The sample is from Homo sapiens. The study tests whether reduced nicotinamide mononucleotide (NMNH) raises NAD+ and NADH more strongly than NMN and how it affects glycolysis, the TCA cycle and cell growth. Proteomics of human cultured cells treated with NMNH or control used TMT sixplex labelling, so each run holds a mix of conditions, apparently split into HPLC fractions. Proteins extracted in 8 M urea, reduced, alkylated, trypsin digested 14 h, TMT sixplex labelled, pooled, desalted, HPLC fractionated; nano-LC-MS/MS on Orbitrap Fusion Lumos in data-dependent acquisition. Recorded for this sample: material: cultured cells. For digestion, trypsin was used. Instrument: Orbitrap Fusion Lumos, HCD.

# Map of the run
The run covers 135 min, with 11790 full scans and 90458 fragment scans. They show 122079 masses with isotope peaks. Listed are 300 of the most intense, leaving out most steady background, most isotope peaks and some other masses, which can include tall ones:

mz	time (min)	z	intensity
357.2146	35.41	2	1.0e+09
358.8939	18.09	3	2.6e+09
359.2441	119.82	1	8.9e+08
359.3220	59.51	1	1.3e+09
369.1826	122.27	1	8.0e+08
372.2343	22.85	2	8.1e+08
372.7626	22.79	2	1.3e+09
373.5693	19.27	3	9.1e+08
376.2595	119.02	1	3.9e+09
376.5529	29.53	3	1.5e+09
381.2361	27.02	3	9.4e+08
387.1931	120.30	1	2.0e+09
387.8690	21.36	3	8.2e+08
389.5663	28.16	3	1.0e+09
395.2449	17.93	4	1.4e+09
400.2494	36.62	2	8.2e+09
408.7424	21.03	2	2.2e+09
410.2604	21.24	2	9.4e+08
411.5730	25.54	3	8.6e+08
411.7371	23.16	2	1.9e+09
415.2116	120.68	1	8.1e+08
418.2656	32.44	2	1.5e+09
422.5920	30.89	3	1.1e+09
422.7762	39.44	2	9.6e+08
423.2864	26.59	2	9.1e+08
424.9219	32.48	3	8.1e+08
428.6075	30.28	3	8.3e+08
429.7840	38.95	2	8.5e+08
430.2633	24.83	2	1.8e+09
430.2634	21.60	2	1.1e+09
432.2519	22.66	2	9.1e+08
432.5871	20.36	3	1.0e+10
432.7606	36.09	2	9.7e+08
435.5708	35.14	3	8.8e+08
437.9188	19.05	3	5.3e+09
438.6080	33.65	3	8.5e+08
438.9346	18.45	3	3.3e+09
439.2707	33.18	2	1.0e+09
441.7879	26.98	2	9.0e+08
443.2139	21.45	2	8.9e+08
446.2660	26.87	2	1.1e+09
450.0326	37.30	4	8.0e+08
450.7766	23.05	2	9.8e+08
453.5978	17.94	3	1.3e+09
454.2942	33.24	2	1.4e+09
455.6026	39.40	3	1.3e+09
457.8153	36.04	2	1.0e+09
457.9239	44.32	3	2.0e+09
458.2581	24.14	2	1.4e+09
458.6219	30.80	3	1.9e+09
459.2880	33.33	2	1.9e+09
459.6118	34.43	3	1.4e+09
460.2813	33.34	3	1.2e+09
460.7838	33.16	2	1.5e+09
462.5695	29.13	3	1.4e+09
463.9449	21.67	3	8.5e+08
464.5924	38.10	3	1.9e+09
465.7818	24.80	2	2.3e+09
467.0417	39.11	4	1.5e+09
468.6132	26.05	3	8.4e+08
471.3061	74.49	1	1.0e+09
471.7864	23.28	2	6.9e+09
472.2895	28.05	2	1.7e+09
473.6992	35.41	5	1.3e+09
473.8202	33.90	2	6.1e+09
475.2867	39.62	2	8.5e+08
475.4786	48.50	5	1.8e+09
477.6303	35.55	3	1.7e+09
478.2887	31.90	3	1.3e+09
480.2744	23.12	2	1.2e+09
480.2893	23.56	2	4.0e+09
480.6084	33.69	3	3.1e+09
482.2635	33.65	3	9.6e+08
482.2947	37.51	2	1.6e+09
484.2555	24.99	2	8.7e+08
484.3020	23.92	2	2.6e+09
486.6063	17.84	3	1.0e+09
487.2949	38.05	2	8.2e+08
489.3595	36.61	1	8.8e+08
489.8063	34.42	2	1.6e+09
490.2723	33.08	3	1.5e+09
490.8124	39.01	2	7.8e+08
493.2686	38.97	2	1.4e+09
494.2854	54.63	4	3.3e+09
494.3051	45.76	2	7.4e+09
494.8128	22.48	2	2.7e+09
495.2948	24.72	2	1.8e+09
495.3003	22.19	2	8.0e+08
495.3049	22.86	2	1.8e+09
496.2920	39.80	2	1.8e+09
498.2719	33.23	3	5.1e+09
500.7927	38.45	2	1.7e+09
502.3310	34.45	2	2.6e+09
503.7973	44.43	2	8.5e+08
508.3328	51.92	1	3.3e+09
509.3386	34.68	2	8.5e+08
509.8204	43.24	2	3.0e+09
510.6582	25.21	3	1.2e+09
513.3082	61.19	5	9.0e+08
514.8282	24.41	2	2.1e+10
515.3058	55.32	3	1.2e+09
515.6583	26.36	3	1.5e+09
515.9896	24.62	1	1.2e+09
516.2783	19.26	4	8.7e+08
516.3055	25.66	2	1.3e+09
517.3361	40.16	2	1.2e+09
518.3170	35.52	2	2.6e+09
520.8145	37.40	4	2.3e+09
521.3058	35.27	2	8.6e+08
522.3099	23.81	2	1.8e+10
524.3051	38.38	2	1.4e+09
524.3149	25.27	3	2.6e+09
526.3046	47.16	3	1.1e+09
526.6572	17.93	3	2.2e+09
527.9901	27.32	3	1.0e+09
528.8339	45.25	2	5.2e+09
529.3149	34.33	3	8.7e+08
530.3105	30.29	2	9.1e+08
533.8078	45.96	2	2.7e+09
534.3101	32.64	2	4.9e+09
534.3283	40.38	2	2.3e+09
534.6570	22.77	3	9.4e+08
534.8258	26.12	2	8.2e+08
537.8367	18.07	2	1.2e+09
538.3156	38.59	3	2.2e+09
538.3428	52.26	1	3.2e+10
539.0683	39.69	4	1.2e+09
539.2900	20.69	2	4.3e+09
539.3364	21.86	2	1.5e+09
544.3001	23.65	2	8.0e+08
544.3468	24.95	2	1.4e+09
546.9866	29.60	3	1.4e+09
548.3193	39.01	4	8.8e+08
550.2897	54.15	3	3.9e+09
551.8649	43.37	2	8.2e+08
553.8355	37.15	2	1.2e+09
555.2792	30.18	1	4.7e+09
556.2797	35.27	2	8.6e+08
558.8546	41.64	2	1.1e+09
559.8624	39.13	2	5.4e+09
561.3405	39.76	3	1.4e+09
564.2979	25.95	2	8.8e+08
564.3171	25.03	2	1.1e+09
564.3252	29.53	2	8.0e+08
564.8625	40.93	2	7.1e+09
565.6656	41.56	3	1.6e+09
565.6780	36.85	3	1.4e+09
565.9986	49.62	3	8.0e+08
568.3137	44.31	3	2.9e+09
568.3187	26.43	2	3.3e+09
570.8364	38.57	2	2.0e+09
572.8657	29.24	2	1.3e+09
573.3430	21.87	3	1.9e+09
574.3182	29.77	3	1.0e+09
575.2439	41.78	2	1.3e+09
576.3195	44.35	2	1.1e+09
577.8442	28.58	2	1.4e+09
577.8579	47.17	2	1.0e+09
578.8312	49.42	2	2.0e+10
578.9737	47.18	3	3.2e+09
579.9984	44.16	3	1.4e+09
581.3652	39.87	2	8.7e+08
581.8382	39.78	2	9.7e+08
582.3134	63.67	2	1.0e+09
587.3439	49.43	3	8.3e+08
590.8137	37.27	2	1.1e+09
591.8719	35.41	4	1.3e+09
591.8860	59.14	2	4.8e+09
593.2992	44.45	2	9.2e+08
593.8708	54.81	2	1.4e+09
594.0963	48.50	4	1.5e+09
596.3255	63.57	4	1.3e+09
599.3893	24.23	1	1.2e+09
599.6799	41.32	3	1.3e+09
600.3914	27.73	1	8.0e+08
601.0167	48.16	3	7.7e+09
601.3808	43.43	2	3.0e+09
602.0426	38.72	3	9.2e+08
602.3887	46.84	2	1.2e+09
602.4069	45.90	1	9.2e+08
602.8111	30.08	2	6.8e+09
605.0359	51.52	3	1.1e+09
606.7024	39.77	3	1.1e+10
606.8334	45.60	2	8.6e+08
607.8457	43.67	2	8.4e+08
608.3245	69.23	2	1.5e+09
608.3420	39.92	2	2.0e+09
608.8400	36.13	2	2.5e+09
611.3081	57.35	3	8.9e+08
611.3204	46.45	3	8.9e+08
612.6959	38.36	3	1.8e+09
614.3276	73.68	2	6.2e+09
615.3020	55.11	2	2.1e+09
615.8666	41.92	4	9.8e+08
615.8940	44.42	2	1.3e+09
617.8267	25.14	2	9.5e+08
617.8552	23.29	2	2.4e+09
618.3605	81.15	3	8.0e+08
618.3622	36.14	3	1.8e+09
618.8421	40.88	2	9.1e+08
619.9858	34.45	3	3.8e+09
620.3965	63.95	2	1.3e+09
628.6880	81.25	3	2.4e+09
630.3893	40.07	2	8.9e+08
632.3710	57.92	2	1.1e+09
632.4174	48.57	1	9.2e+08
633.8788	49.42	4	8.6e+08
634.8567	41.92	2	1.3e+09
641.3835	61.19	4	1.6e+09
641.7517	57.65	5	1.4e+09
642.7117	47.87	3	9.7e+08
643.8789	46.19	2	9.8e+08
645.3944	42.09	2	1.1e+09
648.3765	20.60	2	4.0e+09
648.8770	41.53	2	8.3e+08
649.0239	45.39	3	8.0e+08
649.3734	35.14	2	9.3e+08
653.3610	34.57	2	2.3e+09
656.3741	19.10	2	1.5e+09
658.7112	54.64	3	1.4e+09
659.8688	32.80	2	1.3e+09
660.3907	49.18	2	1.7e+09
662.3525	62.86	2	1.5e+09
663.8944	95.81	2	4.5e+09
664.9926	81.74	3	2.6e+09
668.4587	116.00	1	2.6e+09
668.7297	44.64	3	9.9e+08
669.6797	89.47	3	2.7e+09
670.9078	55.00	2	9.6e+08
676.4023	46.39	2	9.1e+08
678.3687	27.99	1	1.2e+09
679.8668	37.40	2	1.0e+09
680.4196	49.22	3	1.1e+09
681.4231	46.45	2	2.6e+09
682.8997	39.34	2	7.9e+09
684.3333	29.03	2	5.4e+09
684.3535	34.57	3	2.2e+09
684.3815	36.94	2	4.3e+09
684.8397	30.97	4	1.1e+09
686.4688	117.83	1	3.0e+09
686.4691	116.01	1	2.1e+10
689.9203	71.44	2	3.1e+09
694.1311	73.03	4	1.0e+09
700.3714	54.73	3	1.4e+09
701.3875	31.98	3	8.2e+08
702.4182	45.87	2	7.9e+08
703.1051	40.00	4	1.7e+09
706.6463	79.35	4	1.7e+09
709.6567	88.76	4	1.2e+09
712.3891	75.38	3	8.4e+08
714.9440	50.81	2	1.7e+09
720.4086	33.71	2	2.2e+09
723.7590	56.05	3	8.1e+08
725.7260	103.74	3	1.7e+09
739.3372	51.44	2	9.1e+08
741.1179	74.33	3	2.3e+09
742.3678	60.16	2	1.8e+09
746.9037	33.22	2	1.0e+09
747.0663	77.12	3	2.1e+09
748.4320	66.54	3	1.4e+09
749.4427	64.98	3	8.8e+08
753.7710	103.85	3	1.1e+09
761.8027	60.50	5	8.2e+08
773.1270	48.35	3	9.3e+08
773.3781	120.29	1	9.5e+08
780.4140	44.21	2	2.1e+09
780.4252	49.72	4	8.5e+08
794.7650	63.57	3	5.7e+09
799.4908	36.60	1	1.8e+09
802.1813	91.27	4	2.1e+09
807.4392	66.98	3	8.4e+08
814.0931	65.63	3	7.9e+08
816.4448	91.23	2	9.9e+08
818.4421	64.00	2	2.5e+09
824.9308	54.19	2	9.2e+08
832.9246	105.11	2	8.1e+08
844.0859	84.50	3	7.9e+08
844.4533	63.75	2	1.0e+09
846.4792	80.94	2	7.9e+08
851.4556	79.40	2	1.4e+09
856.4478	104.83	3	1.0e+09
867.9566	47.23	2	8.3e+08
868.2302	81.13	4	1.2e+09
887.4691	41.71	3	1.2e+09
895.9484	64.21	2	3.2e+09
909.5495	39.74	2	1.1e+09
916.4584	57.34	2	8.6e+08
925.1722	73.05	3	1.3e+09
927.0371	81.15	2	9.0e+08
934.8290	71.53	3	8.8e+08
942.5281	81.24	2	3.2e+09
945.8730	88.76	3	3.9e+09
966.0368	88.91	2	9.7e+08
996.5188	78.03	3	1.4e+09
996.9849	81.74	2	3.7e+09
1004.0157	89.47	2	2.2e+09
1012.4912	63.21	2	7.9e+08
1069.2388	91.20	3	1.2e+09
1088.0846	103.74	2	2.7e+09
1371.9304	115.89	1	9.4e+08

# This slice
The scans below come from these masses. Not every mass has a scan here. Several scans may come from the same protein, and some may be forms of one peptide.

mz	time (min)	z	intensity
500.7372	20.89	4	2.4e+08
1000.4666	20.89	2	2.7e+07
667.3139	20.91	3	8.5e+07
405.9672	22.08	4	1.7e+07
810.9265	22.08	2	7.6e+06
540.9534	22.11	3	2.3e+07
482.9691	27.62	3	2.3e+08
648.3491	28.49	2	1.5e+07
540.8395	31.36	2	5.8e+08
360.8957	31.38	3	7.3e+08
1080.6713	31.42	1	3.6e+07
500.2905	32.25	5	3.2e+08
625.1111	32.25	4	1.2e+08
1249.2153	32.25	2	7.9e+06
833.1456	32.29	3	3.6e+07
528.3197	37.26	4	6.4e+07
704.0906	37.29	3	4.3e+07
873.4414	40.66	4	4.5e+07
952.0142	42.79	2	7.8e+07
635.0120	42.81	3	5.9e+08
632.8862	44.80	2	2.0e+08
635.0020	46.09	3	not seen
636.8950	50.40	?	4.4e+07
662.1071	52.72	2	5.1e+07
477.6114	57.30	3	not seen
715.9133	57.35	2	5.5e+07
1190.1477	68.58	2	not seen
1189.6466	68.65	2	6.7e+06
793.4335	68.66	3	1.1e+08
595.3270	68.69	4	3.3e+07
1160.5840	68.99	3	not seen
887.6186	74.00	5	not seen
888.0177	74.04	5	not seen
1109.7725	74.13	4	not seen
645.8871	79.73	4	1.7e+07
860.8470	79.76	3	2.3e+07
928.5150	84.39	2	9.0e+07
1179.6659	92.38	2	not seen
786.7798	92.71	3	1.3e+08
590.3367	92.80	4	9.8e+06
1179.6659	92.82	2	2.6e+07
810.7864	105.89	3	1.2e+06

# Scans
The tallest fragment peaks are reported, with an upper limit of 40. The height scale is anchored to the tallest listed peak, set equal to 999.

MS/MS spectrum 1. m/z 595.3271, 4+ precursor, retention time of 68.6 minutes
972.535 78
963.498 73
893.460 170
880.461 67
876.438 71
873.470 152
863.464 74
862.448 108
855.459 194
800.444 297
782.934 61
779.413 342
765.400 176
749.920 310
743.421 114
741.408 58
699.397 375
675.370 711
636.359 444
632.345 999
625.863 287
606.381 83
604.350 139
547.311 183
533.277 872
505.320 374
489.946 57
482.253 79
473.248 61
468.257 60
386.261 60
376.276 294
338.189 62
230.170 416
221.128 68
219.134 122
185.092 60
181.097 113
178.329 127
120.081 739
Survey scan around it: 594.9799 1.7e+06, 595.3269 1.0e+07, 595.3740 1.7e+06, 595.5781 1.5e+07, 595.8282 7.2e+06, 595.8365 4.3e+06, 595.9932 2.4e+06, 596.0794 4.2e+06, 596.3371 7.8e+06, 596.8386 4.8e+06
Assigned peaks: y1 376.276, y2 505.320, y3 636.359, y4 765.400, y5 893.460, y6 2+ 625.863, y7 2+ 699.397, y8 2+ 749.920, y9 2+ 800.444, b3 533.277, b4 632.345, b5 779.413, b6 880.461, b9 2+ 743.421, y5-NH3 876.438, y8-NH3 2+ 741.408, b6-H2O 862.448, b7-H2O 963.498, b11-NH3 2+ 863.464, a4 604.350, int TFK[TMT6plex] 606.381, imm. F 120.081, intact tag 230.170
Interpretation: [TMT6plex]-SSEVFTTFK[TMT6plex]QEMEK[TMT6plex]
Chance of being right: 99%

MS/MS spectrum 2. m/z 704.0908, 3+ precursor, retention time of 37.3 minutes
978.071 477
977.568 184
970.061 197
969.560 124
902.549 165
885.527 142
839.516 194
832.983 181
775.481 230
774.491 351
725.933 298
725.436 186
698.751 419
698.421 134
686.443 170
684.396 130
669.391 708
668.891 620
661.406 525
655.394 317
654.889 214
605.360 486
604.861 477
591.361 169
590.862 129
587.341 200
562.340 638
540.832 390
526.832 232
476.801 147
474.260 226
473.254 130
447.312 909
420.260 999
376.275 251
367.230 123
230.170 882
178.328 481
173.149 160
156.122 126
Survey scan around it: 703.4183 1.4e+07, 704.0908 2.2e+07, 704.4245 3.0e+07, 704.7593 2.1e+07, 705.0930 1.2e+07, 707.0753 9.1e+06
Assigned peaks: y1 376.275, y2 447.312, y3 562.340, y4 661.406, y5 774.491, y6 902.549, b1 367.230, b3 839.516, b3 2+ 420.260, b4 2+ 476.801, b5 2+ 540.832, b6 2+ 604.861, b7 2+ 668.891, b8 2+ 725.436, y6-NH3 885.527, p-NH3 3+ 698.421, intact tag 230.170, b6 2+ isotope 605.360, b7 2+ isotope 669.391, b8 2+ isotope 725.933
Interpretation: [TMT6plex]-HK[TMT6plex]DLQQQLVDAK[TMT6plex]
Chance of being right: 99%

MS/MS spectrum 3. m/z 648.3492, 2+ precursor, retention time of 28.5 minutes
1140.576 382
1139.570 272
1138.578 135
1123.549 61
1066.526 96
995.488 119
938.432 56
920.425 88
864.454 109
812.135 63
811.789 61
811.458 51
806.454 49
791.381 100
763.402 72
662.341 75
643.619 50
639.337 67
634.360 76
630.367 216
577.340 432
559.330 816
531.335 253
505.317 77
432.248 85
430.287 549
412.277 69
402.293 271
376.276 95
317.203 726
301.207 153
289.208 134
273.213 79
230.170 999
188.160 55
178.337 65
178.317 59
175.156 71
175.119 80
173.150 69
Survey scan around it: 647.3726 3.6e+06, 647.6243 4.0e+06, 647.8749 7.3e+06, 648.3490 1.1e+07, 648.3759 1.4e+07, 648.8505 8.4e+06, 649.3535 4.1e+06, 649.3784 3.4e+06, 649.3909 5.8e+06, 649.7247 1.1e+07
Assigned peaks: y1 376.276, y2 505.317, y3 634.360, y4 763.402, y5 864.454, y6 995.488, b1 301.207, b2 432.248, b4 662.341, b5 791.381, b6 920.425, a1 273.213, p-H2O 2+ 639.337, intact tag 230.170
Interpretation: [TMT6plex]-AMTEEEK[TMT6plex]
Chance of being right: 99%

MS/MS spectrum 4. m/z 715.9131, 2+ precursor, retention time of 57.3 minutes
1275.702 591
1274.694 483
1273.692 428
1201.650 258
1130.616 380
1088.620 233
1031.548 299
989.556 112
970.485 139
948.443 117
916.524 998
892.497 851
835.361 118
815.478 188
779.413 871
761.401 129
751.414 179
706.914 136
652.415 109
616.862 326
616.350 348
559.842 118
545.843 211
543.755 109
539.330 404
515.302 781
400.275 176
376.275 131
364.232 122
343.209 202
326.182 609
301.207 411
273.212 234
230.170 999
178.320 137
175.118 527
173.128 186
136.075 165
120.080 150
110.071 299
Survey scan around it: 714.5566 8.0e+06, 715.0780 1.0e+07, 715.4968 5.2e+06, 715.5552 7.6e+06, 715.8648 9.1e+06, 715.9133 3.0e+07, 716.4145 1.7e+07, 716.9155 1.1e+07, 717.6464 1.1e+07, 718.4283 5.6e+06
Assigned peaks: y1 175.118, y3 343.209, y5 539.330, y6 652.415, y7 815.478, y8 916.524, y9 1031.548, y10 1130.616, b1 301.207, b2 400.275, b3 515.302, b4 616.350, b5 779.413, b6 892.497, b7 989.556, b8 1088.620, y3-NH3 326.182, b5-H2O 761.401, a1 273.212, a5 751.414, p-H2O 2+ 706.914, imm. Y 136.075, intact tag 230.170
Interpretation: [TMT6plex]-AVDTYIPVPAR
Chance of being right: 99%

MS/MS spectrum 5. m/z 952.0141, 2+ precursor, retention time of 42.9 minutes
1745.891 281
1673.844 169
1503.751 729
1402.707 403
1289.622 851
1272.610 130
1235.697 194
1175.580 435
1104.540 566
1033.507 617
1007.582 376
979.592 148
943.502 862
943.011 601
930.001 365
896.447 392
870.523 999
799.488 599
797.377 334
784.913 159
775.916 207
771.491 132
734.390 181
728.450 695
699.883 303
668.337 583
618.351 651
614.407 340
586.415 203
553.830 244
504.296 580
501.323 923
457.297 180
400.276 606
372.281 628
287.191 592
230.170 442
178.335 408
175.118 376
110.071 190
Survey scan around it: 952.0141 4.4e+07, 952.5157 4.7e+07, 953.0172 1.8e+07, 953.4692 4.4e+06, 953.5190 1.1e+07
Assigned peaks: y1 175.118, y6 668.337, y7 797.377, y8 896.447, y9 1033.507, y10 1104.540, y11 1175.580, y12 1289.622, y13 1402.707, y14 1503.751, b1 287.191, b2 400.276, b3 501.323, b4 614.407, b5 728.450, b6 799.488, b7 870.523, b8 1007.582, b8 2+ 504.296, b9 2+ 553.830, b10 1235.697, b10 2+ 618.351, b11 2+ 699.883, b12-H2O 2+ 734.390, b13-H2O 2+ 784.913, a2 372.281, a4 586.415, a6 771.491, a8 979.592, p-H2O 2+ 943.011, p-NH3 2+ 943.502, imm. H 110.071, intact tag 230.170
Interpretation: [TMT6plex]-GITINAAHVEYSTAAR
Chance of being right: 99%

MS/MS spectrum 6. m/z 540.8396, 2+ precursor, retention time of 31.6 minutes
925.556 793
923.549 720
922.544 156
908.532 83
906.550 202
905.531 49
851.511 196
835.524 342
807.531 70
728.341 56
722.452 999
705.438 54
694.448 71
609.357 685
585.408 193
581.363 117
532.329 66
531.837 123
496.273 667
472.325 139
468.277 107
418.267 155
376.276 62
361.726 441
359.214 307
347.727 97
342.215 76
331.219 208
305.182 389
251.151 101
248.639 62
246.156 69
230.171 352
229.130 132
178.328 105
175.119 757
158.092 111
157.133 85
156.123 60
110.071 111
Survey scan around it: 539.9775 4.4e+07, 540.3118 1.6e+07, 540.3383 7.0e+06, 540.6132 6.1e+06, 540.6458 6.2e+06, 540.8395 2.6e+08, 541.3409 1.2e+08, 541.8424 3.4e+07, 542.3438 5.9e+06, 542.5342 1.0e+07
Assigned peaks: y1 175.119, y2 246.156, y4 472.325, y5 585.408, b1 359.214, b2 496.273, b3 609.357, b4 2+ 361.726, b5 835.524, b5 2+ 418.267, y1-NH3 158.092, y2-NH3 229.130, y3-NH3 342.215, y6-NH3 705.438, a1 331.219, a2 468.277, a3 581.363, a5 807.531, p-H2O 2+ 531.837, p-NH3 2+ 532.329, int HL 251.151, imm. H 110.071, intact tag 230.171
Interpretation: [TMT6plex]-EHLLLAR
Chance of being right: 99%

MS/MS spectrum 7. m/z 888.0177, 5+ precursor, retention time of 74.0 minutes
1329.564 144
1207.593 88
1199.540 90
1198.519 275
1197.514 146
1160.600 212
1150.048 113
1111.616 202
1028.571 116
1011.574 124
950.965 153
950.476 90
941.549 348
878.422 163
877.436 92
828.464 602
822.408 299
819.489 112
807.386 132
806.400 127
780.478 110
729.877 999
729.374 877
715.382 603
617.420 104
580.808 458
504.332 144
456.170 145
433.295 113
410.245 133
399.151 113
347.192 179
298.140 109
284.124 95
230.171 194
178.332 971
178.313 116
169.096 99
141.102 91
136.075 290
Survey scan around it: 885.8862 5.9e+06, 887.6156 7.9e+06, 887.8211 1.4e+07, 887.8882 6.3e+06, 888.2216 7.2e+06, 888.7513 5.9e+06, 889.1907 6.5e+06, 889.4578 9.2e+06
Assigned peaks: y5 819.489, y5 2+ 410.245, y8 1160.600, y8 2+ 580.808, y11 2+ 729.374, y13 2+ 822.408, y16 2+ 950.476, b4 715.382, b5 828.464, b6 941.549, b7 1028.571, y14-H2O 2+ 877.436, b8-H2O 1111.616, int PA-CO 141.102, int PA 169.096, int PGE 284.124, int EPA 298.140, int PGED 399.151, int PGEDG 456.170, imm. Y 136.075, intact tag 230.171, y11 2+ isotope 729.877
Interpretation: [TMT6plex]-QLEDILSTYC[Carbamidomethyl]VDNNQGGPGEDGAQGEPAEPEDAEK[TMT6plex]SR as its M+2 isotope
Chance of being right: 25%
Close rivals: [TMT6plex]-QLEDILSTYC[Carbamidomethyl]VDNN[Deamidated]QGGPGEDGAQGEPAEPEDAEK[TMT6plex]SR as its M+1 isotope, probability 20%; [TMT6plex]-QLEDILSTYC[Carbamidomethyl]VDN[Deamidated]NQGGPGEDGAQGEPAEPEDAEK[TMT6plex]SR as its M+1 isotope, probability 20%; [TMT6plex]-QLEDILSTYC[Carbamidomethyl]VDNNQGGPGEDGAQ[Deamidated]GEPAEPEDAEK[TMT6plex]SR as its M+1 isotope, probability 15%
The extra dalton could be deamidation or an isotope peak.

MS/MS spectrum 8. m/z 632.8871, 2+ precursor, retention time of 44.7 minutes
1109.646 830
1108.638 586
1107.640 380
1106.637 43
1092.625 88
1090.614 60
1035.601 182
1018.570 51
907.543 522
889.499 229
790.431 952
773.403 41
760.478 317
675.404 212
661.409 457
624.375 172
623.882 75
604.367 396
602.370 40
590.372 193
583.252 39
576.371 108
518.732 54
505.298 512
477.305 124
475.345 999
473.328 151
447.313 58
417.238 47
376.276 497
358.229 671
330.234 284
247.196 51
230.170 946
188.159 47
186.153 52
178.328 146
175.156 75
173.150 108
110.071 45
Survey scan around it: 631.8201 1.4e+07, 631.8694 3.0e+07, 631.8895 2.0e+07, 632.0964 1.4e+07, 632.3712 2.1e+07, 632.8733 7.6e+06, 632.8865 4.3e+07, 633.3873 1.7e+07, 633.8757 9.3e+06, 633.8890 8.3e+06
Assigned peaks: y1 376.276, y2 475.345, y3 590.372, y4 661.409, y5 760.478, y6 907.543, b1 358.229, b2 505.298, b3 604.367, b4 675.404, b5 790.431, b6 889.499, b5-NH3 773.403, a1 330.234, a2 477.305, a3 576.371, p-H2O 2+ 623.882, p-NH3 2+ 624.375, intact tag 230.170
Interpretation: [TMT6plex]-QFVADVK[TMT6plex]
Chance of being right: 99%

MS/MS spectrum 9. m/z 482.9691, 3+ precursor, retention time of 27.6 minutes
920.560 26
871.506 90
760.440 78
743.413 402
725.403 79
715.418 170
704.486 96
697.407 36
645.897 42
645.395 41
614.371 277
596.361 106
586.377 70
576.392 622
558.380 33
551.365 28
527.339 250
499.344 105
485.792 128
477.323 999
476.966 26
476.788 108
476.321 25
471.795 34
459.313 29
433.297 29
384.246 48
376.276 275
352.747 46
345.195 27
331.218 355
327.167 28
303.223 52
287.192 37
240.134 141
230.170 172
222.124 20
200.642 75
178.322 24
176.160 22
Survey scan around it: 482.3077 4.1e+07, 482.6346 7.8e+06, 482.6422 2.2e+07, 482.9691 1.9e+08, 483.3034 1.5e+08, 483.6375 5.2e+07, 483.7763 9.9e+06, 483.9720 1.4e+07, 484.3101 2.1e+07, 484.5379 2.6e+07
Assigned peaks: y1 376.276, y2 477.323, y3 576.392, b1 331.218, b6 871.506, y2-H2O 459.313, y3-H2O 558.380, a1 303.223, p-H2O 3+ 476.966, intact tag 230.170
Interpretation: [TMT6plex]-TGELQLVTK[TMT6plex]
Chance of being right: 60%

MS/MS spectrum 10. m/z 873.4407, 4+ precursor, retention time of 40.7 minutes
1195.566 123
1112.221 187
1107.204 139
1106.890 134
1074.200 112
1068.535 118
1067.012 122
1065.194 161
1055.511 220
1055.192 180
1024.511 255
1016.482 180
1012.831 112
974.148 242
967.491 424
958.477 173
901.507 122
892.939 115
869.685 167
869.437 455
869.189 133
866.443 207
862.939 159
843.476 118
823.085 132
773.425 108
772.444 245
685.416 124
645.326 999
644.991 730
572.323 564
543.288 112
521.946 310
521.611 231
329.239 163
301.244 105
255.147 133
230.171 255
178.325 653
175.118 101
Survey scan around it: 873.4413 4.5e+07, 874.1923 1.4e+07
Assigned peaks: y1 175.118, y5 543.288, y10 967.491, y11 1024.511, y15 3+ 521.611, y19 3+ 644.991, b1 329.239, b3 572.323, b4 685.416, b5 772.444, b6 843.476, b22 3+ 823.085, y2-NH3 255.147, y19-NH3 2+ 958.477, b9-NH3 1068.535, a1 301.244, p-NH3 4+ 869.189, intact tag 230.171, y15 3+ isotope 521.946, y19 3+ isotope 645.326, p-NH3 4+ isotope 869.437, p-NH3 4+ 2nd isotope 869.685
Interpretation: [TMT6plex]-VQDLSAGGQGSLTDSGPERRPEGPGAQAPSSPR
Chance of being right: 90%

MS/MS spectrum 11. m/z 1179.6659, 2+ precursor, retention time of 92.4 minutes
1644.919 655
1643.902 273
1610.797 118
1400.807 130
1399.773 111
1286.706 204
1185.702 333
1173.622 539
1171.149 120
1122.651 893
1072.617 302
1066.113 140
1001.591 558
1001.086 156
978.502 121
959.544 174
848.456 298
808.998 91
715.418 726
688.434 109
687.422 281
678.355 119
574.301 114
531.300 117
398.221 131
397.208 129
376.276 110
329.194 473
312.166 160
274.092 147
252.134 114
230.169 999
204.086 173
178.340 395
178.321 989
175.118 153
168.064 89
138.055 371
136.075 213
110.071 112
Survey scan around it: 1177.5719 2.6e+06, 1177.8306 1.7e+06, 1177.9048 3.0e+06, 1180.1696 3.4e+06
Assigned peaks: y1 175.118, y3 329.194, y6 678.355, y8 848.456, y11 1173.622, y12 1286.706, y13 1399.773, y15 1643.902, y16 2+ 1001.086, b4 715.418, b6 959.544, b7 1072.617, b8 1185.702, y3-NH3 312.166, a4 687.422, p-NH3 2+ 1171.149, int PVEA 397.208, imm. Y 136.075, intact tag 230.169
Interpretation: DLEK[TMT6plex]PFLLPVEAVYSVPGR
Chance of being right: 99%

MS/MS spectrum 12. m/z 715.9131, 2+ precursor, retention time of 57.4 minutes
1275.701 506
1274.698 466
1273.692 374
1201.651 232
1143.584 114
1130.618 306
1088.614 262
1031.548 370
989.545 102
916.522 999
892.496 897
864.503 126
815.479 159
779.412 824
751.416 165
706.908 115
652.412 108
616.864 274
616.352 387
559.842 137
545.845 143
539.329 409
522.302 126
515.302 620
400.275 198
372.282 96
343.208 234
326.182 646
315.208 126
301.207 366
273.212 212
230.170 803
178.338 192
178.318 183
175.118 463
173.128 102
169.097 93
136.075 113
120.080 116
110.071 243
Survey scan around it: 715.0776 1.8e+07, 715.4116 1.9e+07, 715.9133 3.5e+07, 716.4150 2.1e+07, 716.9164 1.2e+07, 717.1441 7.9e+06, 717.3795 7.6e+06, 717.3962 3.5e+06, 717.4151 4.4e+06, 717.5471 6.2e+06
Same precursor as scan 4 and at about the same time. Shared peaks include scan 4's y1, y3, y5, y6, y7, y8, y9 and y10.
Assigned peaks: y1 175.118, y3 343.208, y5 539.329, y6 652.412, y7 815.479, y8 916.522, y9 1031.548, y10 1130.618, b1 301.207, b2 400.275, b3 515.302, b4 616.352, b5 779.412, b6 892.496, b7 989.545, b8 1088.614, y3-NH3 326.182, y5-NH3 522.302, a1 273.212, a2 372.282, a5 751.416, a6 864.503, p-H2O 2+ 706.908, int PA 169.097, imm. Y 136.075, intact tag 230.170
Interpretation: [TMT6plex]-AVDTYIPVPAR
Chance of being right: 99%

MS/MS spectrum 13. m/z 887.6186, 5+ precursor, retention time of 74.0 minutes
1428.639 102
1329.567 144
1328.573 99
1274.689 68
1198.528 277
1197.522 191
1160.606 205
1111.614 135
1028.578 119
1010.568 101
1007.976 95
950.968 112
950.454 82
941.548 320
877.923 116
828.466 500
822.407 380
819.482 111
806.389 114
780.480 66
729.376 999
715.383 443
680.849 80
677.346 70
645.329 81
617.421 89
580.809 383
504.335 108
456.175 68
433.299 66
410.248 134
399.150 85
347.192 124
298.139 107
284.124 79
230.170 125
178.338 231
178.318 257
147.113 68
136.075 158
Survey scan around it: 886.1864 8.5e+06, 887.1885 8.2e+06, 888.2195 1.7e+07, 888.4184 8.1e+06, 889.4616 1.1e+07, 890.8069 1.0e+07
Assigned peaks: y5 819.482, y5 2+ 410.248, y8 1160.606, y8 2+ 580.809, y9 2+ 645.329, y10 2+ 680.849, y11 2+ 729.376, y13 2+ 822.407, y16 2+ 950.454, y17 2+ 1007.976, b4 715.383, b5 828.466, b6 941.548, b7 1028.578, y14-NH3 2+ 877.923, b7-H2O 1010.568, b8-H2O 1111.614, b9-H2O 1274.689, int PGE 284.124, int EPA 298.139, int PGED 399.150, int PGEDG 456.175, imm. Y 136.075, intact tag 230.170
Interpretation: [TMT6plex]-QLEDILSTYC[Carbamidomethyl]VDNNQGGPGEDGAQGEPAEPEDAEK[TMT6plex]SR
Chance of being right: 90%

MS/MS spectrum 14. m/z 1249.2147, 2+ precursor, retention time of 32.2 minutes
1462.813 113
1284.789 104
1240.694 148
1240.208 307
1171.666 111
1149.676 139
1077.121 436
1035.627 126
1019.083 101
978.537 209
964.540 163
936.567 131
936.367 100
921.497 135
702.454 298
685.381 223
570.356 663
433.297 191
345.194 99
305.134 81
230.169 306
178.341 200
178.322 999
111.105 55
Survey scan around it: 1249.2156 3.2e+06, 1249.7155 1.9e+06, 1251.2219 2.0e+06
Assigned peaks: y2 433.297, y3 570.356, y4 685.381, y7 978.537, y16 2+ 1077.121, b1 345.194, b2 702.454, b4 936.567, b5 1035.627, b6 1149.676, b14 2+ 964.540, p-H2O 2+ 1240.208, p-NH3 2+ 1240.694, intact tag 230.169
Interpretation: [TMT6plex]-DK[TMT6plex]PHVNVGTIGHVDHGK[TMT6plex]
Chance of being right: 99%

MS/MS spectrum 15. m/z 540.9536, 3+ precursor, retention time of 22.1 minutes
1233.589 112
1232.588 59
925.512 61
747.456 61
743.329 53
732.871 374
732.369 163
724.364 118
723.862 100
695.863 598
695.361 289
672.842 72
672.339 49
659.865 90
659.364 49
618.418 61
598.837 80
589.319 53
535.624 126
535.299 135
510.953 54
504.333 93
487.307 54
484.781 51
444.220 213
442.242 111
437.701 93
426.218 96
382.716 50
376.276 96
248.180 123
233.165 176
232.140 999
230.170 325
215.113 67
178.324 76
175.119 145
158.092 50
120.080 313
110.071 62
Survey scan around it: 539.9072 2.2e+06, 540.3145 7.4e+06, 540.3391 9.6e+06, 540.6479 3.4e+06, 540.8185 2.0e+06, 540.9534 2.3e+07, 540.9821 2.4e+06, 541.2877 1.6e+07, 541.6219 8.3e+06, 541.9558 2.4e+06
Assigned peaks: y1 175.119, y2 232.140, y4 444.220, y7 2+ 437.701, b3 618.418, b4 747.456, b7 2+ 589.319, b9 2+ 695.361, y1-NH3 158.092, y2-NH3 215.113, y6-NH3 743.329, y9-NH3 2+ 672.339, a2 233.165, int K[TMT6plex]E 487.307, imm. F 120.080, intact tag 230.170, y9-NH3 2+ isotope 672.842
Interpretation: FLK[TMT6plex]ENC[Carbamidomethyl]RPDGR
Chance of being right: 99%

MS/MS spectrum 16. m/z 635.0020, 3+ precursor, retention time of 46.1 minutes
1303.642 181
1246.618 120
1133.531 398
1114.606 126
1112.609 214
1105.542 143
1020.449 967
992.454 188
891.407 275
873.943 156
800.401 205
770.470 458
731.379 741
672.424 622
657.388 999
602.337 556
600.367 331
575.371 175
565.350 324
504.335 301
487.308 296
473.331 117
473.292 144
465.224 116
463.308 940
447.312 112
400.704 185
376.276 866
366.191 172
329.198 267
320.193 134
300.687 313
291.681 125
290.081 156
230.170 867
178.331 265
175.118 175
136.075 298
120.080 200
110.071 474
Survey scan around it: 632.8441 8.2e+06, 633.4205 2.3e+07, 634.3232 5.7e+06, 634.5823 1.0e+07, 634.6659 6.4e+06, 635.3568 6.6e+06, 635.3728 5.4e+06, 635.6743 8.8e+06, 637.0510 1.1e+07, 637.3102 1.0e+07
Assigned peaks: y1 376.276, y2 463.308, y3 600.367, y3 2+ 300.687, y4 657.388, y4 2+ 329.198, y5 770.470, b2 487.308, b3 602.337, b4 731.379, b4 2+ 366.191, b5 891.407, b6 1020.449, b7 1133.531, b8 1246.618, b9 1303.642, y3-H2O 2+ 291.681, y4-H2O 2+ 320.193, a6 992.454, a7 1105.542, int EC[Carbamidomethyl] 290.081, imm. H 110.071, intact tag 230.170
Interpretation: [TMT6plex]-K[Lactyl]GDEC[Carbamidomethyl]ELLGHSK[TMT6plex]
Chance of being right: 75%

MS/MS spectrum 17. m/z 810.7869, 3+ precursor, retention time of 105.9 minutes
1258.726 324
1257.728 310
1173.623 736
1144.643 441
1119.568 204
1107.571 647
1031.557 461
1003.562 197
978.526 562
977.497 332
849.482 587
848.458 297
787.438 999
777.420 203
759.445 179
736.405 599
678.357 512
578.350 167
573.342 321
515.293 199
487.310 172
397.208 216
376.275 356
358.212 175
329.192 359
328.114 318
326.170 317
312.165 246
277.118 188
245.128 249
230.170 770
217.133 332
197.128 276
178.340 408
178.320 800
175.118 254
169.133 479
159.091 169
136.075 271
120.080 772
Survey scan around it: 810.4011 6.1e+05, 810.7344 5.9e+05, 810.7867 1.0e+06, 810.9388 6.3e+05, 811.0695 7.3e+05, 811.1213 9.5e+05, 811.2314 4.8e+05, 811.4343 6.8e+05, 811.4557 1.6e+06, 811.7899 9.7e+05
Against scan 11, this peptide measures about 72.02 Da heavier. Shared peaks include scan 11's y1, y3, y6, y8 and y11. Moved by the same mass: scan 11's b4 to 787.438, b6 to 1031.557, b7 to 1144.643, b8 to 1257.728.
Assigned peaks: y1 175.118, y3 329.192, y5 515.293, y6 678.357, y7 777.420, y8 848.458, y9 977.497, y11 1173.623, b4 787.438, b6 1031.557, b7 1144.643, b8 1257.728, y3-NH3 312.165, y17-NH3 2+ 978.526, a4 759.445, a6 1003.562, int PV-CO 169.133, int PV 197.128, int PF-CO 217.133, int PF 245.128, int PVE 326.170, int PFL 358.212, int PVEA 397.208, imm. F 120.080, imm. Y 136.075, intact tag 230.170, b8 isotope 1258.726
Interpretation: [TMT6plex]-DLEK[Lactyl]PFLLPVEAVYSVPGR
Chance of being right: 75%

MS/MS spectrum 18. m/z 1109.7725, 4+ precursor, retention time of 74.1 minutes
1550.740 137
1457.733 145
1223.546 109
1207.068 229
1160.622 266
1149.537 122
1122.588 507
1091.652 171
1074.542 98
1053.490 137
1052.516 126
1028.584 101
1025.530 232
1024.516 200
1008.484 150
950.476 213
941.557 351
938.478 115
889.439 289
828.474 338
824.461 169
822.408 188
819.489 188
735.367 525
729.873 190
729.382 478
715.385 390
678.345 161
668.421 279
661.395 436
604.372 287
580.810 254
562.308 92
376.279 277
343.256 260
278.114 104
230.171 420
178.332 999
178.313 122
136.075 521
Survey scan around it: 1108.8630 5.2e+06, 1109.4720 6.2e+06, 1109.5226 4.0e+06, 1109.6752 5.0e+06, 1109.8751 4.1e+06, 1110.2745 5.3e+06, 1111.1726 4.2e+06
Assigned peaks: y5 819.489, y8 1160.622, y8 2+ 580.810, y11 1457.733, y11 2+ 729.382, y13 2+ 822.408, y16 2+ 950.476, y20 2+ 1149.537, b4 715.385, b5 828.474, b6 941.557, b7 1028.584, imm. Y 136.075, intact tag 230.171
Interpretation: [TMT6plex]-QLEDILSTYC[Carbamidomethyl]VDNNQGGPGEDGAQGEPAEPEDAEK[TMT6plex]SR as its M+2 isotope
Chance of being right: 85%

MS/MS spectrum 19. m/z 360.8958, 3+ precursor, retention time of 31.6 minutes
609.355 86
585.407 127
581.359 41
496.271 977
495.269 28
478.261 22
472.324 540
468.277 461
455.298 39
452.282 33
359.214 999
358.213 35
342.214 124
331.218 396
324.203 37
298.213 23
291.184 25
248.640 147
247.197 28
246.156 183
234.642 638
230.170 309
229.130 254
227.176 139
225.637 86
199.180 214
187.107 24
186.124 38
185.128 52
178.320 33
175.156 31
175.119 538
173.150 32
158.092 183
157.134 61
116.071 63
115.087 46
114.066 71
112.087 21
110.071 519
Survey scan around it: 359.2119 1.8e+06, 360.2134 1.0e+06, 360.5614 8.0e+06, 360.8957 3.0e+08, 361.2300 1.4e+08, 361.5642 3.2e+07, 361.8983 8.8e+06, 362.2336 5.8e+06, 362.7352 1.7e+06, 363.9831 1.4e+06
The same neutral mass as scan 6, in a different charge state and at about the same time. Recurring here: that scan's b1, b2, b3, y1, y2, y4 and y5.
Assigned peaks: y1 175.119, y2 246.156, y4 472.324, y5 585.407, b1 359.214, b2 496.271, b2 2+ 248.640, b3 609.355, y1-NH3 158.092, y2-NH3 229.130, y3-NH3 342.214, y4-NH3 455.298, b2-H2O 478.261, a1 331.218, a2 468.277, a3 581.359, int LA-CO 157.134, int LA 185.128, int LL-CO 199.180, int LL 227.176, int LLA 298.213, imm. H 110.071, imm. R-NH3 112.087, intact tag 230.170
Interpretation: [TMT6plex]-EHLLLAR
Chance of being right: 99%

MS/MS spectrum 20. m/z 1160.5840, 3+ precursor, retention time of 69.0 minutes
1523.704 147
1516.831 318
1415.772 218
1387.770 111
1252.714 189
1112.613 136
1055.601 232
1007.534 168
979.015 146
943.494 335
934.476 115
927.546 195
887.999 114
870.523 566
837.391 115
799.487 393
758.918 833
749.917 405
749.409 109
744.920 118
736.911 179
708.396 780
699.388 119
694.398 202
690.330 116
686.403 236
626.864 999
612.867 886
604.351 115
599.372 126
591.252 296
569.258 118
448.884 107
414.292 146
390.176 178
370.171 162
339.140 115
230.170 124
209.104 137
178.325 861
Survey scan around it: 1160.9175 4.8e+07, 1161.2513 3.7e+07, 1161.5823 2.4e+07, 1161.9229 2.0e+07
Assigned peaks: no ion series assigned
Interpretation: not identified

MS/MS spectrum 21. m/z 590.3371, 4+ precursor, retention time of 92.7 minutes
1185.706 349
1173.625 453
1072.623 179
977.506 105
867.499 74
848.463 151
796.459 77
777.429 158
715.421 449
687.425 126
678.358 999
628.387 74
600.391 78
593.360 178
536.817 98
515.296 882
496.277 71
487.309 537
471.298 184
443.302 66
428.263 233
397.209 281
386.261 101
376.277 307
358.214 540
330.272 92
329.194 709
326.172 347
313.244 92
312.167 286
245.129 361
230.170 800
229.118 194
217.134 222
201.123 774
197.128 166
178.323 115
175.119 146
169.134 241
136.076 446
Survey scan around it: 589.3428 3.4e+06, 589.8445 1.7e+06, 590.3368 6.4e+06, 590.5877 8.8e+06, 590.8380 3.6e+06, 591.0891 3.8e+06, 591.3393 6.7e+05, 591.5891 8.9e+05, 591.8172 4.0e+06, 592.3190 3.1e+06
The same neutral mass as scan 11, at another charge and at about the same time. Recurring here: scan 11's b4, b7, b8, y1, y3, y6, y8 and y11.
Assigned peaks: y1 175.119, y3 329.194, y4 428.263, y5 515.296, y6 678.358, y7 777.429, y8 848.463, y9 977.506, y11 1173.625, b2 229.118, b4 715.421, b4 2+ 358.214, b7 1072.623, b7 2+ 536.817, b8 1185.706, b8 2+ 593.360, y3-NH3 312.167, a2 201.123, a4 687.425, int PV-CO 169.134, int PV 197.128, int PF-CO 217.134, int PF 245.129, int PVE 326.172, int PVEA 397.209, int PFLL 471.298, int EK[TMT6plex] 487.309, int PVEAV 496.277, int LEK[TMT6plex] 600.391, imm. Y 136.076, intact tag 230.170
Interpretation: DLEK[TMT6plex]PFLLPVEAVYSVPGR
Chance of being right: 99%

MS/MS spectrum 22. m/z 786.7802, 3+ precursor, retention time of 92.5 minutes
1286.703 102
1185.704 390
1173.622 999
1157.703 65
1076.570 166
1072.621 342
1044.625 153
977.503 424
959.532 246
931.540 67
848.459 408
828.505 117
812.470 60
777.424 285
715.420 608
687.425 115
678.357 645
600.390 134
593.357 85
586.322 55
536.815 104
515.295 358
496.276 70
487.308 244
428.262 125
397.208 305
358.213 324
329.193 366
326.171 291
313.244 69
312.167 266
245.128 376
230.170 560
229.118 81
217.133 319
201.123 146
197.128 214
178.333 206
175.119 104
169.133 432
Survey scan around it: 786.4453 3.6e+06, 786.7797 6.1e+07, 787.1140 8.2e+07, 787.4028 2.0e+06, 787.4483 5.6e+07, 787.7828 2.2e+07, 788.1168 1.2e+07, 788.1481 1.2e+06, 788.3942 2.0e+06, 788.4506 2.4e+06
Same neutral mass as scan 21, at another charge and at about the same time. Recurring here: scan 21's y3, y4, y5, y6, y7, y8, y9 and y11.
Assigned peaks: y1 175.119, y3 329.193, y4 428.262, y5 515.295, y6 678.357, y7 777.424, y8 848.459, y9 977.503, y10 1076.570, y11 1173.622, y12 1286.703, b2 229.118, b4 715.420, b4 2+ 358.213, b5 812.470, b6 959.532, b7 1072.621, b7 2+ 536.815, b8 1185.704, b8 2+ 593.357, y3-NH3 312.167, a2 201.123, a4 687.425, a6 931.540, a7 1044.625, int PV-CO 169.133, int PV 197.128, int PF-CO 217.133, int PF 245.128, int PVE 326.171, int PVEA 397.208, int EK[TMT6plex] 487.308, int PVEAV 496.276, int LEK[TMT6plex] 600.390, intact tag 230.170
Interpretation: DLEK[TMT6plex]PFLLPVEAVYSVPGR
Chance of being right: 99%

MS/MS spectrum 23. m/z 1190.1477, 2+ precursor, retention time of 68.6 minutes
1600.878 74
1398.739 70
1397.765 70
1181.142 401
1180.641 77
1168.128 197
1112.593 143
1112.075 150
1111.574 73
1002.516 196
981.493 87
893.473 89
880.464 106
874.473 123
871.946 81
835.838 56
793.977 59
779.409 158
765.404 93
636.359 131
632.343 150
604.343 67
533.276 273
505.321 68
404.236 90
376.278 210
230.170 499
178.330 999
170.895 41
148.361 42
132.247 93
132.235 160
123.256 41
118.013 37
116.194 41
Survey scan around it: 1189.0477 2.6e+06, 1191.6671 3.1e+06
Assigned peaks: y1 376.278, y2 505.321, y3 636.359, y4 765.404, y5 893.473, y7 1397.765, b2 404.236, b3 533.276, b4 632.343, b5 779.409, b6 880.464, b7 981.493, p-H2O 2+ 1180.641, p-NH3 2+ 1181.142, intact tag 230.170
Interpretation: [TMT6plex]-SSEVFTTFK[TMT6plex]QEMEK[TMT6plex] as its M+1 isotope
Chance of being right: 99%

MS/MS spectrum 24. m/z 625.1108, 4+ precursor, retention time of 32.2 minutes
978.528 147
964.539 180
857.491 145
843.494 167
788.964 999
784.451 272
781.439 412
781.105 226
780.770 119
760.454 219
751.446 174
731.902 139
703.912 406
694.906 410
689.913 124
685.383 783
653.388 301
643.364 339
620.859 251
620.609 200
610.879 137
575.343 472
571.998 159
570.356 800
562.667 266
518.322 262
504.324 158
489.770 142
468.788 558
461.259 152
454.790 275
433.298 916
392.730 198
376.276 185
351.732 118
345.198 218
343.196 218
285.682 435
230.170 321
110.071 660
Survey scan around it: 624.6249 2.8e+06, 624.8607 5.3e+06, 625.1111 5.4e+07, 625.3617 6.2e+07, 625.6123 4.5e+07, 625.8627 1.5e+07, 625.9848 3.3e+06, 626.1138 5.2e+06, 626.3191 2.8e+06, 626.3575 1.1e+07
The same neutral mass as scan 14, at another charge and at about the same time. Recurring here: that scan's b1, b14 2+, y2, y3, y4 and y7.
Assigned peaks: y1 376.276, y2 433.298, y3 570.356, y3 2+ 285.682, y4 685.383, y4 2+ 343.196, y5 784.451, y5 2+ 392.730, y6 2+ 461.259, y7 978.528, y7 2+ 489.770, y12 2+ 731.902, y13 2+ 781.439, b1 345.198, b2 2+ 351.732, b4 2+ 468.788, b5 2+ 518.322, b6 2+ 575.343, b8 2+ 653.388, b9 2+ 703.912, b10 2+ 760.454, b11 2+ 788.964, b12 2+ 857.491, b12 3+ 571.998, b14 2+ 964.539, b14 3+ 643.364, b9-H2O 2+ 694.906, b10-H2O 2+ 751.446, p-H2O 4+ 620.609, p-NH3 4+ 620.859, imm. H 110.071, intact tag 230.170
Interpretation: [TMT6plex]-DK[TMT6plex]PHVNVGTIGHVDHGK[TMT6plex]
Chance of being right: 99%

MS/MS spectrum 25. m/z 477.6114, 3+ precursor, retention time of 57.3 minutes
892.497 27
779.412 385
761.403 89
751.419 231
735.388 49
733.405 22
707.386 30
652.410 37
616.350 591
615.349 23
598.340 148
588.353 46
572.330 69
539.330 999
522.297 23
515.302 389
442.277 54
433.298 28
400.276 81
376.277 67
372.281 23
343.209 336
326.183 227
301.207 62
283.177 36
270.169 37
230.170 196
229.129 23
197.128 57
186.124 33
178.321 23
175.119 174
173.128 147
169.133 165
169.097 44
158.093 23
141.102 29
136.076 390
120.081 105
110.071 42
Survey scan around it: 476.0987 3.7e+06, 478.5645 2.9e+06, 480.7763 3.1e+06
Same neutral mass as scan 4, at another charge and at about the same time. Shared peaks include that scan's b3, b4, b5, b6, y1, y3, y5 and y6.
Assigned peaks: y1 175.119, y3 343.209, y4 442.277, y5 539.330, y5 2+ 270.169, y6 652.410, b1 301.207, b2 400.276, b3 515.302, b4 616.350, b5 779.412, b6 892.497, y1-NH3 158.093, y2-NH3 229.129, y3-NH3 326.183, b4-H2O 598.340, b5-H2O 761.403, a2 372.281, a4 588.353, a5 751.419, int PA-CO 141.102, int PA 169.097, int PV-CO 169.133, int PV 197.128, imm. Y 136.076, intact tag 230.170
Interpretation: [TMT6plex]-AVDTYIPVPAR
Chance of being right: 99%

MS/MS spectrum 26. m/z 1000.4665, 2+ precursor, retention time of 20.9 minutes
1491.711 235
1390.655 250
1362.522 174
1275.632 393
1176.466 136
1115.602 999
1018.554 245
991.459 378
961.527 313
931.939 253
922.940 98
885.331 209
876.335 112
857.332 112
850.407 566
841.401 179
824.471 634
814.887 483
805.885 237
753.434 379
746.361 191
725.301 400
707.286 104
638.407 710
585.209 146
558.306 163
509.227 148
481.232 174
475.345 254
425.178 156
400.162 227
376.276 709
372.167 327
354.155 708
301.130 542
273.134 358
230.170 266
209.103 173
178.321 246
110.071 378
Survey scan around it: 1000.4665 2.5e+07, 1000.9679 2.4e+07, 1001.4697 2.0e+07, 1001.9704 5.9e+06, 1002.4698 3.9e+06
Assigned peaks: y1 376.276, y2 475.345, y3 638.407, y4 753.434, y5 824.471, y6 961.527, y7 1018.554, y8 1115.602, y8 2+ 558.306, y9 1275.632, y10 1390.655, y11 1491.711, y11 2+ 746.361, y12 2+ 814.887, y13 2+ 850.407, y14 2+ 931.939, b2 301.130, b3 372.167, b4 509.227, b6 725.301, b7 885.331, b10 1176.466, b12 1362.522, y12-H2O 2+ 805.885, y13-H2O 2+ 841.401, y14-H2O 2+ 922.940, b3-H2O 354.155, b6-H2O 707.286, a2 273.134, a4 481.232, a7 857.332, p-H2O 2+ 991.459, int AH 209.103, int AHTD 425.178, imm. H 110.071, intact tag 230.170
Interpretation: HYAHTDC[Carbamidomethyl]PGHADYVK[TMT6plex]
Chance of being right: 99%

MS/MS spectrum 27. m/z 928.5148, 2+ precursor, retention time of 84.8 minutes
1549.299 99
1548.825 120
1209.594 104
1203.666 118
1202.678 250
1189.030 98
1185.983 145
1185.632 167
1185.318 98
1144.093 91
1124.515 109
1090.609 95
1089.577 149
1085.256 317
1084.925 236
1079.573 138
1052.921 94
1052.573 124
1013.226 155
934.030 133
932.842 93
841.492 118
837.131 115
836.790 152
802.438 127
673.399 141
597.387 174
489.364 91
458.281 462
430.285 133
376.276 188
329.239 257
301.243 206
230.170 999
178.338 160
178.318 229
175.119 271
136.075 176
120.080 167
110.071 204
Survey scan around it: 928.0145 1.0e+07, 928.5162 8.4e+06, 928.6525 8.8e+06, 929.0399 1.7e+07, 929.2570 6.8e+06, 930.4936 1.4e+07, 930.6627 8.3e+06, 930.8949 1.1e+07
Assigned peaks: y1 376.276, y2 489.364, y7 1079.573, b2 430.285, imm. F 120.080, intact tag 230.170
Interpretation: [TMT6plex]-TVSFIM[Oxidation]ADEQLK[TMT6plex]
Chance of being right: 75%

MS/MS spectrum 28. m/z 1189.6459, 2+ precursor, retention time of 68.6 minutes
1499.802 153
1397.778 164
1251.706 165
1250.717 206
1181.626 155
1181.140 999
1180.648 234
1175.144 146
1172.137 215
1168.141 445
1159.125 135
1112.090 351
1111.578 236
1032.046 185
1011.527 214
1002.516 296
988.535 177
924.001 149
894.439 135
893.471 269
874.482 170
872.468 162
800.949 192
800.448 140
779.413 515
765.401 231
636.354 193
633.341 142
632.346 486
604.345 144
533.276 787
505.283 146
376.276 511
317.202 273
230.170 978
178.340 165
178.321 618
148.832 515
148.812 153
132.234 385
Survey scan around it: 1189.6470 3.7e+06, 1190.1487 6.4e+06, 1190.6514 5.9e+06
The same neutral mass as scan 1, in a different charge state and at about the same time. Shared peaks include that scan's b3, b4, b5, y1, y3, y4 and y9 2+.
Assigned peaks: y1 376.276, y3 636.354, y4 765.401, y6 1250.717, y7 1397.778, y9 2+ 800.448, b1 317.202, b3 533.276, b4 632.346, b5 779.413, a3 505.283, p-H2O 2+ 1180.648, p-NH3 2+ 1181.140, intact tag 230.170, y9 2+ isotope 800.949
Interpretation: [TMT6plex]-SSEVFTTFK[TMT6plex]QEMEK[TMT6plex]
Chance of being right: 99%

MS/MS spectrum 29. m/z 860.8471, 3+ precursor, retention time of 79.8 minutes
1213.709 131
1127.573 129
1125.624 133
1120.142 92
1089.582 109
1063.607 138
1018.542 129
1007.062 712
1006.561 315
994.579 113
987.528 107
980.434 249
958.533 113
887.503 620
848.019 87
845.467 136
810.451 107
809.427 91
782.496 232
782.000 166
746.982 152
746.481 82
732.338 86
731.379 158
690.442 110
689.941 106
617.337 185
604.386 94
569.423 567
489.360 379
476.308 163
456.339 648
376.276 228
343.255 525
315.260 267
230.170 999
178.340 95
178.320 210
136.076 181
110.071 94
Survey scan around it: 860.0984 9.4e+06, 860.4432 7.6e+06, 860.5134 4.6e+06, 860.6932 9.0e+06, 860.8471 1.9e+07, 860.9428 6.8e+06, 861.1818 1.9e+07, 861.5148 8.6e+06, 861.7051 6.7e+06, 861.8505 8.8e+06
Assigned peaks: y1 376.276, y2 489.360, y3 604.386, y6 887.503, y7 1018.542, y8 1089.582, y14 2+ 1006.561, b1 343.255, b2 456.339, b3 569.423, b8 2+ 689.941, b9 2+ 746.481, b10 2+ 782.000, a1 315.260, int PPEK[TMT6plex]E 810.451, intact tag 230.170, b8 2+ isotope 690.442, b10 2+ isotope 782.496, y14 2+ isotope 1007.062
Interpretation: [TMT6plex]-IILPPEK[TMT6plex]ELAMPGEDLK[TMT6plex]
Chance of being right: 99%

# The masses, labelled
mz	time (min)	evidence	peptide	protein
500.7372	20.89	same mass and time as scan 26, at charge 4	HYAHTDC[Carbamidomethyl]PGHADYVK[TMT6plex]	TUFM
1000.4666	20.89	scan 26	HYAHTDC[Carbamidomethyl]PGHADYVK[TMT6plex]	TUFM
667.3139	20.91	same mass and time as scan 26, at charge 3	HYAHTDC[Carbamidomethyl]PGHADYVK[TMT6plex]	TUFM
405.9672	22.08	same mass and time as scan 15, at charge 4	FLK[TMT6plex]ENC[Carbamidomethyl]RPDGR	EXOSC8
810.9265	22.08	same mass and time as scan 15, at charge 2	FLK[TMT6plex]ENC[Carbamidomethyl]RPDGR	EXOSC8
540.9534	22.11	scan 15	FLK[TMT6plex]ENC[Carbamidomethyl]RPDGR	EXOSC8
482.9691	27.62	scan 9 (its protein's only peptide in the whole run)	[TMT6plex]-TGELQLVTK[TMT6plex] (uncertain)	CDHR3, if the peptide is right (rests on one peptide)
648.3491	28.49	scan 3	[TMT6plex]-AMTEEEK[TMT6plex]	TUFM
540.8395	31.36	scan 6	[TMT6plex]-EHLLLAR	TUFM
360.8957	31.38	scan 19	[TMT6plex]-EHLLLAR	TUFM
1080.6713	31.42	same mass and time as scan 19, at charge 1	[TMT6plex]-EHLLLAR	TUFM
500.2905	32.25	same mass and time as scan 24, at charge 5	[TMT6plex]-DK[TMT6plex]PHVNVGTIGHVDHGK[TMT6plex]	TUFM
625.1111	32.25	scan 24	[TMT6plex]-DK[TMT6plex]PHVNVGTIGHVDHGK[TMT6plex]	TUFM
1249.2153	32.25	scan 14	[TMT6plex]-DK[TMT6plex]PHVNVGTIGHVDHGK[TMT6plex]	TUFM
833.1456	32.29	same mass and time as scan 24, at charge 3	[TMT6plex]-DK[TMT6plex]PHVNVGTIGHVDHGK[TMT6plex]	TUFM
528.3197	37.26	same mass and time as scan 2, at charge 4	[TMT6plex]-HK[TMT6plex]DLQQQLVDAK[TMT6plex]	TXLNA
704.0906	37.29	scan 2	[TMT6plex]-HK[TMT6plex]DLQQQLVDAK[TMT6plex]	TXLNA
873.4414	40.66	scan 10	[TMT6plex]-VQDLSAGGQGSLTDSGPERRPEGPGAQAPSSPR	TXLNA
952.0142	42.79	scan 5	[TMT6plex]-GITINAAHVEYSTAAR	TUFM
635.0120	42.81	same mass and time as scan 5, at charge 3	[TMT6plex]-GITINAAHVEYSTAAR	TUFM
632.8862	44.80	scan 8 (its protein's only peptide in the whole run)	[TMT6plex]-QFVADVK[TMT6plex]	SUGT1 (rests on one peptide)
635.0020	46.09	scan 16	[TMT6plex]-K[Lactyl]GDEC[Carbamidomethyl]ELLGHSK[TMT6plex] (uncertain)	TUFM, if the peptide is right
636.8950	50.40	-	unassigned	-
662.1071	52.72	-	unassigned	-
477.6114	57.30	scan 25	[TMT6plex]-AVDTYIPVPAR	TUFM
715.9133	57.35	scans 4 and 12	[TMT6plex]-AVDTYIPVPAR	TUFM
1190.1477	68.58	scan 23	[TMT6plex]-SSEVFTTFK[TMT6plex]QEMEK[TMT6plex] as its M+1 isotope	TXLNA
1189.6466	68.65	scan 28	[TMT6plex]-SSEVFTTFK[TMT6plex]QEMEK[TMT6plex]	TXLNA
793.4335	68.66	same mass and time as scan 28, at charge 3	[TMT6plex]-SSEVFTTFK[TMT6plex]QEMEK[TMT6plex]	TXLNA
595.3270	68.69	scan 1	[TMT6plex]-SSEVFTTFK[TMT6plex]QEMEK[TMT6plex]	TXLNA
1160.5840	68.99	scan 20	unassigned	-
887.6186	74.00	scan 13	[TMT6plex]-QLEDILSTYC[Carbamidomethyl]VDNNQGGPGEDGAQGEPAEPEDAEK[TMT6plex]SR	TXLNA
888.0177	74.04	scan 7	[TMT6plex]-QLEDILSTYC[Carbamidomethyl]VDNNQGGPGEDGAQGEPAEPEDAEK[TMT6plex]SR as its M+2 isotope (uncertain)	TXLNA
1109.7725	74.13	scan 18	[TMT6plex]-QLEDILSTYC[Carbamidomethyl]VDNNQGGPGEDGAQGEPAEPEDAEK[TMT6plex]SR as its M+2 isotope	TXLNA
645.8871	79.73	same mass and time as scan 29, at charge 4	[TMT6plex]-IILPPEK[TMT6plex]ELAMPGEDLK[TMT6plex]	TUFM
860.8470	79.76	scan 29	[TMT6plex]-IILPPEK[TMT6plex]ELAMPGEDLK[TMT6plex]	TUFM
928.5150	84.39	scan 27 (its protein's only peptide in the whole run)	[TMT6plex]-TVSFIM[Oxidation]ADEQLK[TMT6plex] (uncertain)	TTI1, if the peptide is right (rests on one peptide)
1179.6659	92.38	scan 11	DLEK[TMT6plex]PFLLPVEAVYSVPGR	TUFM
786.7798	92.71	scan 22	DLEK[TMT6plex]PFLLPVEAVYSVPGR	TUFM
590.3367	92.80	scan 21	DLEK[TMT6plex]PFLLPVEAVYSVPGR	TUFM
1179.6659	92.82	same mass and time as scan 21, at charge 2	DLEK[TMT6plex]PFLLPVEAVYSVPGR	TUFM
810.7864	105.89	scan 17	[TMT6plex]-DLEK[Lactyl]PFLLPVEAVYSVPGR (uncertain)	TUFM, if the peptide is right

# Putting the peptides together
- Scans 1, 2, 7, 10, 13, 18, 23 and 28: 4 peptides of Alpha-taxilin (TXLNA, P40222). These scans cover residues 78-114, 329-340, 404-417 and 485-517 of its 546 residues.
- Scans 3, 4, 5, 6, 11, 12, 14, 19, 21, 22, 24, 25, 26 and 29: 8 peptides of Elongation factor Tu, mitochondrial (TUFM, P49411). These scans cover residues 57-73, 108-138, 166-172, 245-274, 392-408 and 444-450 of its 455 residues. Scans 16 and 17 may belong here too.